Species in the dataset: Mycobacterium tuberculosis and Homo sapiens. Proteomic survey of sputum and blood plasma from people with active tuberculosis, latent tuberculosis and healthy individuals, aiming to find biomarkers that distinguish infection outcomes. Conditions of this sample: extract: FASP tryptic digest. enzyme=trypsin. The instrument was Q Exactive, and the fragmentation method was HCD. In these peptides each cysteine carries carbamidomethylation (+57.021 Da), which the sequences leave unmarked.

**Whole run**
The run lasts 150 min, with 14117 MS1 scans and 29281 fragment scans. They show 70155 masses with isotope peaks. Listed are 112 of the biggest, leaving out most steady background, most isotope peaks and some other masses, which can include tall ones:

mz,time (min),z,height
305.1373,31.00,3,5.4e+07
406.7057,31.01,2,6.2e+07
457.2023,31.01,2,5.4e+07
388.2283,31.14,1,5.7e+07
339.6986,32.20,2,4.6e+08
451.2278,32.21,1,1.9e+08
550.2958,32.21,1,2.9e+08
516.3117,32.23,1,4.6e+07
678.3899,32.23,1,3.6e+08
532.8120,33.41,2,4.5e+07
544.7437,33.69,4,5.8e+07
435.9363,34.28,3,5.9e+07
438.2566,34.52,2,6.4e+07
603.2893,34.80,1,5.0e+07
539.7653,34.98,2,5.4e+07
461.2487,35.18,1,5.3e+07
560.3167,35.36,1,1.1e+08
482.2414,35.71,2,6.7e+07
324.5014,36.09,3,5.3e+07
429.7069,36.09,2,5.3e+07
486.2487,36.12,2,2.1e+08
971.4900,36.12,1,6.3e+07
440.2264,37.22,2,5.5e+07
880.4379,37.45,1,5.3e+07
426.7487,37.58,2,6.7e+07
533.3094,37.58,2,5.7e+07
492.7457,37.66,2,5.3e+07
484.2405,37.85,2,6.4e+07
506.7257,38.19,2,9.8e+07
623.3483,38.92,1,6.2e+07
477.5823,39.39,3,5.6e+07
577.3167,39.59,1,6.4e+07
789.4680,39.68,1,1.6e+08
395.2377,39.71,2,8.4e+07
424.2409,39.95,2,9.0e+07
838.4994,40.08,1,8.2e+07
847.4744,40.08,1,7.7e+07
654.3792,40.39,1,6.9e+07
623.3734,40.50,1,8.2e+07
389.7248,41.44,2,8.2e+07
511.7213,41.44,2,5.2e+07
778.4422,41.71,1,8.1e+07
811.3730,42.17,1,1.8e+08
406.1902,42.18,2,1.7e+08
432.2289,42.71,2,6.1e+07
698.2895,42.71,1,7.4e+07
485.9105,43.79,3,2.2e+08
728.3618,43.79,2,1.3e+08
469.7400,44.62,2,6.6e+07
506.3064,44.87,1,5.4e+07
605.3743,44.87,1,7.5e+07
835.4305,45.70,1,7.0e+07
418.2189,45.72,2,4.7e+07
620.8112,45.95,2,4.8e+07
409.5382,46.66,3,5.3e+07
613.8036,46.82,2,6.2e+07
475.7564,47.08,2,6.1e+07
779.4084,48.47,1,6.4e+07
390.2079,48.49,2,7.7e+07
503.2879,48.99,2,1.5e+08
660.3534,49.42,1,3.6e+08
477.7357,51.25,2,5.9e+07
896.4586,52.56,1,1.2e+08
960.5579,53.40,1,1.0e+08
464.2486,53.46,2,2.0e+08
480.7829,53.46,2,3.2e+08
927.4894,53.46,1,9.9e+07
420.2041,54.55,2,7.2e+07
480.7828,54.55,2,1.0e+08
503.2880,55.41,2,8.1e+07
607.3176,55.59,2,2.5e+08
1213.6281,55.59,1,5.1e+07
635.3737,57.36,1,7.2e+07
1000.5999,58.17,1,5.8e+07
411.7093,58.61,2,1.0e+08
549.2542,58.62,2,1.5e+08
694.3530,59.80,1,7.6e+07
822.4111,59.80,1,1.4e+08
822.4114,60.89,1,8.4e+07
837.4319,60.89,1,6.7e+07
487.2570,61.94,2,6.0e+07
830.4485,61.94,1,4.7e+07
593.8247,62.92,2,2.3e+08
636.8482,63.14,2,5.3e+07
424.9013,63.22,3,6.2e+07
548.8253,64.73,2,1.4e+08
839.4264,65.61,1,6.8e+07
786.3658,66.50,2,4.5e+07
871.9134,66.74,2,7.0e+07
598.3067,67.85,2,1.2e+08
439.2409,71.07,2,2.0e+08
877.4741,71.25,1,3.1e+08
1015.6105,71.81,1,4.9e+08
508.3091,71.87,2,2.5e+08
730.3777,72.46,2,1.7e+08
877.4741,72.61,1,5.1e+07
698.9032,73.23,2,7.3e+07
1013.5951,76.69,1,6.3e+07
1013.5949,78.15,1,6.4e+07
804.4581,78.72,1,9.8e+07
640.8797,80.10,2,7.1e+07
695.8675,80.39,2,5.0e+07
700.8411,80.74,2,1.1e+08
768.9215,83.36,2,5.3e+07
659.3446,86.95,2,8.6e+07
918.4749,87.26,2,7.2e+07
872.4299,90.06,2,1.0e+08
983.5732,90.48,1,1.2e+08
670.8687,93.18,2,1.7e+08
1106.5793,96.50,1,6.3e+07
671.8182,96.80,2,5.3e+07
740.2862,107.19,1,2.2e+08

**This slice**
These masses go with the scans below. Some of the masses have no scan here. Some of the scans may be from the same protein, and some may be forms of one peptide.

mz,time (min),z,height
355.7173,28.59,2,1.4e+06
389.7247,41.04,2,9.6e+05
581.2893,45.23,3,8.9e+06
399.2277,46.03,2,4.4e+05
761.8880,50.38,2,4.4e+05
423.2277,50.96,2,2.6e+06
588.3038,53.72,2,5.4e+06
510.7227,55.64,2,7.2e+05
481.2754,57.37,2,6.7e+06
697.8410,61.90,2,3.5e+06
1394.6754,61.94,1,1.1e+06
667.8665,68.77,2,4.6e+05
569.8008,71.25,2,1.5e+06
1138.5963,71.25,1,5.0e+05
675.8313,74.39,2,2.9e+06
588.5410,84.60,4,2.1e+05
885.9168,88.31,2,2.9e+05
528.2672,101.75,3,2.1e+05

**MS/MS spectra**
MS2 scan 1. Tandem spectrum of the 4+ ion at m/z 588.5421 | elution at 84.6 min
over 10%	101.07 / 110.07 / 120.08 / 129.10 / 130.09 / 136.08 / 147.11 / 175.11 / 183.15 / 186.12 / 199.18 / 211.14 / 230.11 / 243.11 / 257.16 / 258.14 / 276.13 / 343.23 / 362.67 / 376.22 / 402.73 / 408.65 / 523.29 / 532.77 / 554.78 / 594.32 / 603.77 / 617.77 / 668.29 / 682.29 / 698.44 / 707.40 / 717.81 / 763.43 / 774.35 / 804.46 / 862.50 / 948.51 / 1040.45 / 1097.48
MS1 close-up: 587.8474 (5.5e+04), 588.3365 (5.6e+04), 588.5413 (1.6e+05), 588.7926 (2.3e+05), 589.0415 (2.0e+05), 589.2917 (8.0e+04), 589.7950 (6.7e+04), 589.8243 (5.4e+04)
Annotation: y1 at 147.11; y3 at 376.22; y4 at 523.29; y5 at 594.32; y6 at 707.40; y7 at 804.46; y7++ at 402.73; b2 at 186.12; b9 at 1040.45; b10 at 1097.48; b11++ at 617.77; b12++ at 682.29; b13++ at 717.81; b14++ at 774.35; y1-H2O at 129.10; y1-NH3 at 130.09; y2-H2O at 257.16; y2-NH3 at 258.14; int LP-CO at 183.15; int LP at 211.14; int TQ at 230.11; immonium Q at 101.07; immonium H at 110.07; immonium F at 120.08
Rank 1: KGETFSCMVGHEALPLAFTQK, probability 99%
Source protein: Immunoglobulin alpha-2 heavy chain (P0DOX2) (or a close relative)

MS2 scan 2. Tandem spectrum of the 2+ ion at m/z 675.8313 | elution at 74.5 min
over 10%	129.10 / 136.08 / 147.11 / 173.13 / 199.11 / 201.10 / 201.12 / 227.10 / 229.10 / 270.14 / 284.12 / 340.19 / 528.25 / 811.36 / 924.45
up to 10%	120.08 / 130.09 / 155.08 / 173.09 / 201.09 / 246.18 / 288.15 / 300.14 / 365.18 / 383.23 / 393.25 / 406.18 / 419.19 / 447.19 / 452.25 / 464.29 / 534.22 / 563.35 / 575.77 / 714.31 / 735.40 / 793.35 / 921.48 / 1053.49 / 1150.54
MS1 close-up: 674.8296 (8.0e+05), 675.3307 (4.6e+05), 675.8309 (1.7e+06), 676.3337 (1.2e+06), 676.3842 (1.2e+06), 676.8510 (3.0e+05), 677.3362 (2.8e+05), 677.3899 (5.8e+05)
Annotation: y1 at 147.11; y3 at 365.18; y4 at 528.25; y6 at 714.31; y7 at 811.36; y7++ at 406.18; y8 at 924.45; y9 at 1053.49; y10 at 1150.54; y10++ at 575.77; b2 at 201.12; y1-H2O at 129.10; y1-NH3 at 130.09; y7-H2O at 793.35; a2 at 173.13; int PG at 155.08; int PE-CO at 199.11; int PE at 227.10; int PGE at 284.12; int LPE at 340.19; int PGEY at 447.19; int PGEYS at 534.22; immonium Y at 136.08
Rank 1: SLPELPGEYSMK, probability 99%
Source protein: Alpha-2-macroglobulin (A2M, P01023)

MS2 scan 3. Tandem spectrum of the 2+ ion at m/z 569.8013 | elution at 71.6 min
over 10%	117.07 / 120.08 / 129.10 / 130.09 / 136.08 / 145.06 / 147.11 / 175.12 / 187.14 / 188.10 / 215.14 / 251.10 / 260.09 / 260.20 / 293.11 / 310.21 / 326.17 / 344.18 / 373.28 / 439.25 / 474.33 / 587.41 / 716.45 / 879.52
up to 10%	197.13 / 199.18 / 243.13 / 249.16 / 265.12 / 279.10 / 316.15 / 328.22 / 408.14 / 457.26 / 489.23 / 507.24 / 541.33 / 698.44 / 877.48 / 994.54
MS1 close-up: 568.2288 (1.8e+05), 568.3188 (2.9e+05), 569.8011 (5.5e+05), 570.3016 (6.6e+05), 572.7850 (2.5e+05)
Annotation: y1 at 147.11; y2 at 260.20; y3 at 373.28; y4 at 474.33; y5 at 587.41; y6 at 716.45; y7 at 879.52; y8 at 994.54; b2 at 145.06; b3 at 260.09; y1-H2O at 129.10; y1-NH3 at 130.09; y6-H2O at 698.44; a2 at 117.07; int IT-CO at 187.14; int IT-H2O at 197.13; int IT at 215.14; int EI at 243.13; int DY-CO at 251.10; int YE-CO at 265.12; int DY at 279.10; int YE at 293.11; int ITL-H2O at 310.21; int EIT-H2O at 326.17; int ITL at 328.22; int EIT at 344.18; int DYE at 408.14; int EITL at 457.26; int YEIT at 507.24; immonium Y at 136.08
Rank 1: SGDYEITLLK, probability 99%
Source protein: Annexin A3 (ANXA3, P12429)

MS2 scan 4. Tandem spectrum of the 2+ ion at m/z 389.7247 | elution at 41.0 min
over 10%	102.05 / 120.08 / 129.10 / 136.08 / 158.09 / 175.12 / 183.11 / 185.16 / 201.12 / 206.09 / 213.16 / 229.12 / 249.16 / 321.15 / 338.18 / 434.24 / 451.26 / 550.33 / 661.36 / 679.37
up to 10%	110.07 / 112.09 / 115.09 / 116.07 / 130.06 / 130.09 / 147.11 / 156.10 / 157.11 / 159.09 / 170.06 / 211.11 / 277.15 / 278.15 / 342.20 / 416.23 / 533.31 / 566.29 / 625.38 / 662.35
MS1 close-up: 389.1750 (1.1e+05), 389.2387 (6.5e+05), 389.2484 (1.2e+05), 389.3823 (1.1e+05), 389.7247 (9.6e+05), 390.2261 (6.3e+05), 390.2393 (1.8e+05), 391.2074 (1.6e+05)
Annotation: nothing assigned
Rank 1: unassigned

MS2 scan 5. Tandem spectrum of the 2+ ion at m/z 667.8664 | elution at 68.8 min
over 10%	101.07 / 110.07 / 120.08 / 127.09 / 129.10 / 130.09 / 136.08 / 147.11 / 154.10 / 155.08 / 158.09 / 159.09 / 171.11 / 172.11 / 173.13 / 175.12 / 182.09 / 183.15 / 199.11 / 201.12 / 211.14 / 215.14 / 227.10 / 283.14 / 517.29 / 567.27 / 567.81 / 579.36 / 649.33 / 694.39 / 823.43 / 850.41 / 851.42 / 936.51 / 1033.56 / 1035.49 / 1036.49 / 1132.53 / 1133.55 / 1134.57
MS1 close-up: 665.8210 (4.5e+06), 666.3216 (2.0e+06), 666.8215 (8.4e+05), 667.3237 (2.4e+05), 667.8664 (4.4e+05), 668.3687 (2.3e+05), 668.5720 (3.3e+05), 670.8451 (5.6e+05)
Annotation: y1 at 175.12; y4 at 579.36; y5 at 694.39; y6 at 823.43; y7 at 936.51; y8 at 1033.56; y8++ at 517.29; y9++ at 567.81; b2 at 201.12; y1-NH3 at 158.09; a2 at 173.13; int TP-CO at 171.11; int PL-CO at 183.15; int TP at 199.11; int PL at 211.14; int IT at 215.14; immonium Y at 136.08
Rank 1: SITPLEDLYKR, probability 99%
Source protein: Rab GDP dissociation inhibitor beta (GDI2, P50395)

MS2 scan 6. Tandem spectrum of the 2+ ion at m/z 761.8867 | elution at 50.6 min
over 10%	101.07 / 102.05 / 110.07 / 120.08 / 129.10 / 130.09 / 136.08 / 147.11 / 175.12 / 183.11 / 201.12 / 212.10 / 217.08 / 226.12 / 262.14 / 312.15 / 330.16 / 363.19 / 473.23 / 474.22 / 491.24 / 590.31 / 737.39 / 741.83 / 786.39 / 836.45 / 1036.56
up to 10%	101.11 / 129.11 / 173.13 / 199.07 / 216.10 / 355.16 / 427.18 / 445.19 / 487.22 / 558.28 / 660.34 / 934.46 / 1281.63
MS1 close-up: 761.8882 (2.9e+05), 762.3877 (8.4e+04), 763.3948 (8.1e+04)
Annotation: y1 at 147.11; y2 at 262.14; y3 at 363.19; y4 at 491.24; y5 at 590.31; y6 at 737.39; y7 at 836.45; y9 at 1036.56; b4 at 487.22; b7 at 786.39; y1-H2O at 129.10; y1-NH3 at 130.09; y4-H2O at 473.23; y4-NH3 at 474.22; b2-NH3 at 226.12; b3-NH3 at 355.16; a1 at 101.11; int SL-CO at 173.13; int SL-H2O at 183.11; int TD-H2O at 199.07; int SL at 201.12; int TD at 217.08; int EDSL at 445.19; immonium Q at 101.07; immonium E at 102.05; immonium F at 120.08
Rank 1: KNEDSLVFVQTDK, probability 99%
Source protein: Alpha-2-macroglobulin (A2M, P01023)

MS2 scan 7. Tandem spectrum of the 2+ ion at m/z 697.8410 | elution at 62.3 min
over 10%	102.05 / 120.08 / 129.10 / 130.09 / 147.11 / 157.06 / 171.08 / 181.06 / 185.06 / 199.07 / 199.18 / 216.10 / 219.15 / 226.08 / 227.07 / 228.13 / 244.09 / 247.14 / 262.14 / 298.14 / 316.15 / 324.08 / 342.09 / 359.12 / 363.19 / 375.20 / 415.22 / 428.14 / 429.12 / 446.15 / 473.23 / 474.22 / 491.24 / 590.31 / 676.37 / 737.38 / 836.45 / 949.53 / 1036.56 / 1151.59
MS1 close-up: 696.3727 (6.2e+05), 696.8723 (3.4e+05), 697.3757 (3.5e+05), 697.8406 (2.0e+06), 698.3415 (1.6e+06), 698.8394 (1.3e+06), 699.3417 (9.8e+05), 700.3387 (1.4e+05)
Relative to scan 6, this peptide measures about 128.09 Da lighter. The peaks in common include scan 6's y1, y2, y3, y4, y5, y6, y7 and y9. Shifted by that mass: that scan's b4 to 359.12 (b3 here).
Annotation: y1 at 147.11; y2 at 262.14; y3 at 363.19; y4 at 491.24; y5 at 590.31; y6 at 737.38; y7 at 836.45; y8 at 949.53; y9 at 1036.56; y10 at 1151.59; b2 at 244.09; b3 at 359.12; b4 at 446.15; y1-H2O at 129.10; y1-NH3 at 130.09; y4-H2O at 473.23; y4-NH3 at 474.22; b2-H2O at 226.08; b2-NH3 at 227.07; b3-NH3 at 342.09; b4-H2O at 428.14; b4-NH3 at 429.12; a2 at 216.10; int VF-CO at 219.15; int VQ at 228.13; int VF at 247.14; int DSL-H2O at 298.14; int DSL at 316.15; int FVQ at 375.20; int DSLV at 415.22; immonium E at 102.05; immonium F at 120.08
Rank 1: NEDSLVFVQTDK, probability 99%
Source protein: Alpha-2-macroglobulin (A2M, P01023)

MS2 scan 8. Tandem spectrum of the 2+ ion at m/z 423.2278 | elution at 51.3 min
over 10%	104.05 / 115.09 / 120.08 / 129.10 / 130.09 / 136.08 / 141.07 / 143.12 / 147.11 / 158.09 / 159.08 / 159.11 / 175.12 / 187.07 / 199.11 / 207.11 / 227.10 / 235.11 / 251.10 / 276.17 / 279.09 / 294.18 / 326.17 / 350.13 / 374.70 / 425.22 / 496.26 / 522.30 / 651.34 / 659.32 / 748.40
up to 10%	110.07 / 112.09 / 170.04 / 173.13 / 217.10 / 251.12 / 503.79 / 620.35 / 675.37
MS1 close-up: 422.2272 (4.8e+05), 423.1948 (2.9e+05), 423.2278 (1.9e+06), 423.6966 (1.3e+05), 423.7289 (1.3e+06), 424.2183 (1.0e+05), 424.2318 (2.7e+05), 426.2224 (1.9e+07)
Annotation: y1 at 175.12; y2 at 276.17; y4 at 522.30; y5 at 651.34; y6 at 748.40; y6++ at 374.70; y1-NH3 at 158.09; int PEV at 326.17; immonium R-NH3 at 112.09; immonium F at 120.08
Rank 1: PPEVFTR, probability 98%
Source protein: Cathepsin G (CTSG, P08311)

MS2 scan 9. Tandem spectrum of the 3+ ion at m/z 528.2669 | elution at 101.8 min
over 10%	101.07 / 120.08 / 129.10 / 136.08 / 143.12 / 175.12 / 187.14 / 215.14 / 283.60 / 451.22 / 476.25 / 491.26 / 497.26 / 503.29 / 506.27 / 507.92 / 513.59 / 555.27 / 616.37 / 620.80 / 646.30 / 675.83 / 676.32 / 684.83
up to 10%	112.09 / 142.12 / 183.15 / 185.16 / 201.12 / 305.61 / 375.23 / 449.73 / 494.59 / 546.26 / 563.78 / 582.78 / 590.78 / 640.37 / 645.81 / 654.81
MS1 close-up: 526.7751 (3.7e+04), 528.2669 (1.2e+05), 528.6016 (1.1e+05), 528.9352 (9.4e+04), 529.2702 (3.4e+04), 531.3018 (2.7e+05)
Annotation: nothing assigned
Rank 1: no peptide assigned

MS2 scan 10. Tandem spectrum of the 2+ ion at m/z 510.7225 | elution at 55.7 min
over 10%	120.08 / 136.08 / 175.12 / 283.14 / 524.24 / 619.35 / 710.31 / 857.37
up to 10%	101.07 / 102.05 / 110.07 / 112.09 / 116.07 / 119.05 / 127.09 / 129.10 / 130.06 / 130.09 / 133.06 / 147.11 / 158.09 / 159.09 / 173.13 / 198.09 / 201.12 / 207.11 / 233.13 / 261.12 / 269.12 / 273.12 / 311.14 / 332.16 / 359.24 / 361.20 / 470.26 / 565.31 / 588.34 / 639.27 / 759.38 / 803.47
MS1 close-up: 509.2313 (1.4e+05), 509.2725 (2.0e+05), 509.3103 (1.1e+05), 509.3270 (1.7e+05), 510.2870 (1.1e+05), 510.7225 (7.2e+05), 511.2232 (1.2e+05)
Annotation: y1 at 175.12; y4 at 524.24; y5 at 639.27; y6 at 710.31; y7 at 857.37; b2 at 311.14; y1-NH3 at 158.09; y2-NH3 at 273.12; a2 at 283.14; immonium R-NH3 at 112.09; immonium F at 120.08; immonium Y at 136.08
Rank 1: YFADSFDR, probability 99%
Source protein: Calnexin (CANX, P27824)

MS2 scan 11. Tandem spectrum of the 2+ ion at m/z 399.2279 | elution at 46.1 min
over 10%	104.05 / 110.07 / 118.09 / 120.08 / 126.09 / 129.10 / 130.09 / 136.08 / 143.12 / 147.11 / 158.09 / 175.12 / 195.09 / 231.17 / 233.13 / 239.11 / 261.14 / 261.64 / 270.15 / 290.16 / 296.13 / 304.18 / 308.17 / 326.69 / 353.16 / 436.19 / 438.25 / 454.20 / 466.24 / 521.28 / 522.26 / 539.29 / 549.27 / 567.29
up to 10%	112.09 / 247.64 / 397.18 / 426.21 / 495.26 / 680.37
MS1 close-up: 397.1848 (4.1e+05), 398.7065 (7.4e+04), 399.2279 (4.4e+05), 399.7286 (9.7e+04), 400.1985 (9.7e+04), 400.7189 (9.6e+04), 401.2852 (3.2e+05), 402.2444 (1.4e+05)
Annotation: y1 at 118.09; y2 at 231.17; b4 at 397.18; b5 at 454.20; b6 at 567.29; b7 at 680.37; b5-H2O at 436.19; b6-H2O at 549.27; a5 at 426.21; a6 at 539.29; int HG at 195.09; int TH at 239.11; int GTH at 296.13; int HGL at 308.17; int GTHG at 353.16; immonium H at 110.07
Rank 1: TGTHGLLV, probability 90%
Source protein: Alpha-2-macroglobulin (A2M, P01023)

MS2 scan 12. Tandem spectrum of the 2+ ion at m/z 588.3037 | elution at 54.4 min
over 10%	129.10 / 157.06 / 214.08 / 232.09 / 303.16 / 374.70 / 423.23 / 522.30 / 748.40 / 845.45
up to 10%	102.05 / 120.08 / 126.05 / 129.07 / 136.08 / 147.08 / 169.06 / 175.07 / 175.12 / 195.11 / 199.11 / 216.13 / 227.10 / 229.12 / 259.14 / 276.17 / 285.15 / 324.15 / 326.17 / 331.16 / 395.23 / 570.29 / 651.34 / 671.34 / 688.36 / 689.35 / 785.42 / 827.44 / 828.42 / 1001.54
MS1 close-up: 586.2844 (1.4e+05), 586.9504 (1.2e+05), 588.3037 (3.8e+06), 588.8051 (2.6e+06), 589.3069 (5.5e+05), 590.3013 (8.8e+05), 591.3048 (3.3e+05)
Compared with scan 8, the neutral mass is about 330.15 Da heavier. Shared peaks include that scan's y1, y2, y4, y5, y6 and y6++.
Annotation: y1 at 175.12; y2 at 276.17; y4 at 522.30; y5 at 651.34; y6 at 748.40; y6++ at 374.70; y7 at 845.45; y9 at 1001.54; b2 at 175.07; b3 at 232.09; b4 at 331.16; y2-NH3 at 259.14; y7-H2O at 827.44; y7-NH3 at 828.42; b2-H2O at 157.06; b3-H2O at 214.08; a2 at 147.08; a4 at 303.16; int PP at 195.11; int PE-CO at 199.11; int PE at 227.10; int EV at 229.12; int PPE at 324.15; int PEV at 326.17; int PPEVF at 570.29; int PPEVFT at 671.34; immonium E at 102.05; immonium F at 120.08
Rank 1: SSGVPPEVFTR, probability 98%
Source protein: Cathepsin G (CTSG, P08311)

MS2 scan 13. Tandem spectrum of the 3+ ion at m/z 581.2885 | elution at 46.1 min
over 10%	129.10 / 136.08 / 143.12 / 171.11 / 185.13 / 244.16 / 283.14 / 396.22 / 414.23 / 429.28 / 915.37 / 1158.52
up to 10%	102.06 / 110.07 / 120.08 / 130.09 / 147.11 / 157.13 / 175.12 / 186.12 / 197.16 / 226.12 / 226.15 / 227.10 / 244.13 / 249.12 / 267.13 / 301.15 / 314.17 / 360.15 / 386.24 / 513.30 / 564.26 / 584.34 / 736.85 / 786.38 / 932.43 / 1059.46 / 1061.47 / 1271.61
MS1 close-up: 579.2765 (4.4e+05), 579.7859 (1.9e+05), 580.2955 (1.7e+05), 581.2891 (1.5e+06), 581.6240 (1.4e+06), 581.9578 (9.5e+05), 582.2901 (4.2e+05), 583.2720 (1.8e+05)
Annotation: y1 at 147.11; y8 at 1059.46; y9 at 1158.52; y10 at 1271.61; b5 at 584.34; y1-H2O at 129.10; y1-NH3 at 130.09; a1 at 102.06
Rank 1: EVKNLVEKTNCELK with a potassium ion in place of a proton (+37.956 Da); the site is not settled, probability 40%; alternatively none of these, probability 60%
Source protein: Protein-arginine deiminase type-2 (PADI2, Q9Y2J8), if the peptide is right

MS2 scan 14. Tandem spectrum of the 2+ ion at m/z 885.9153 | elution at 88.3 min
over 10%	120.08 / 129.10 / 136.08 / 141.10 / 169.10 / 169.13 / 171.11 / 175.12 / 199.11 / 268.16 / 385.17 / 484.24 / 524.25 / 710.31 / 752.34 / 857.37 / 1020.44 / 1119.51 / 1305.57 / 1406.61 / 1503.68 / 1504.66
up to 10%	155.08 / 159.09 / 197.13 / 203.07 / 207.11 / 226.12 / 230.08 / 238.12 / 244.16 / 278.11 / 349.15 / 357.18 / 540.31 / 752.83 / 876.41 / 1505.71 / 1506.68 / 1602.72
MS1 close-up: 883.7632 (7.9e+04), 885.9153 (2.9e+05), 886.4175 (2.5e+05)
Against scan 10, the neutral mass is about 750.39 Da heavier. Recurring here: that scan's y1, y4, y6 and y7.
Annotation: y1 at 175.12; y4 at 524.25; y6 at 710.31; y7 at 857.37; y8 at 1020.44; y9 at 1119.51; y11 at 1305.57; y12 at 1406.61; y13 at 1503.68; y13++ at 752.34; y14 at 1602.72; b2 at 169.10; b3 at 268.16; a2 at 141.10; int PV-CO at 169.13; int PT-CO at 171.11; int PV at 197.13; int PT at 199.11; int DS at 203.07; int PTGE at 385.17; int PTGEV at 484.24; immonium F at 120.08; immonium Y at 136.08
Rank 1: APVPTGEVYFADSFDR, probability 99%
Source protein: Calnexin (CANX, P27824)

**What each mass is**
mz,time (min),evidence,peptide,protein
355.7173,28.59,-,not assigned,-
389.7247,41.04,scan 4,not assigned,-
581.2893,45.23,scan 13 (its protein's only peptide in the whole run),EVKNLVEKTNCELK with a potassium ion in place of a proton (+37.956 Da); the site is not settled (only a guess),"PADI2, if the peptide is right (rests on one peptide)"
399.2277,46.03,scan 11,TGTHGLLV,A2M
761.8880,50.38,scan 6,KNEDSLVFVQTDK,A2M
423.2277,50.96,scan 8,PPEVFTR,CTSG
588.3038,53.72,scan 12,SSGVPPEVFTR,CTSG
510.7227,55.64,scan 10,YFADSFDR,CANX
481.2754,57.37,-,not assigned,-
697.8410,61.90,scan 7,NEDSLVFVQTDK,A2M
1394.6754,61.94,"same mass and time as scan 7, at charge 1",NEDSLVFVQTDK,A2M
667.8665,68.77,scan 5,SITPLEDLYKR,GDI2
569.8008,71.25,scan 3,SGDYEITLLK,ANXA3
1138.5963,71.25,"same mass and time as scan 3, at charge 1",SGDYEITLLK,ANXA3
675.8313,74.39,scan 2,SLPELPGEYSMK,A2M
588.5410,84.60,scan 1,KGETFSCMVGHEALPLAFTQK,Immunoglobulin alpha-2 heavy chain (P0DOX2) (or a close relative)
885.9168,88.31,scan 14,APVPTGEVYFADSFDR,CANX
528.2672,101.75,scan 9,not assigned,-

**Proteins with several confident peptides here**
- Scans 2, 6, 7 and 11: 4 peptides of Alpha-2-macroglobulin (A2M, P01023). These scans cover residues 123-135, 508-515 and 1304-1315 of its 1474 residues.
- Scans 8 and 12: 2 peptides of Cathepsin G (CTSG, P08311). These scans cover residues 220-230 of its 255 residues.
- Scans 10 and 14: 2 peptides of Calnexin (CANX, P27824). These scans cover residues 62-77 of its 592 residues.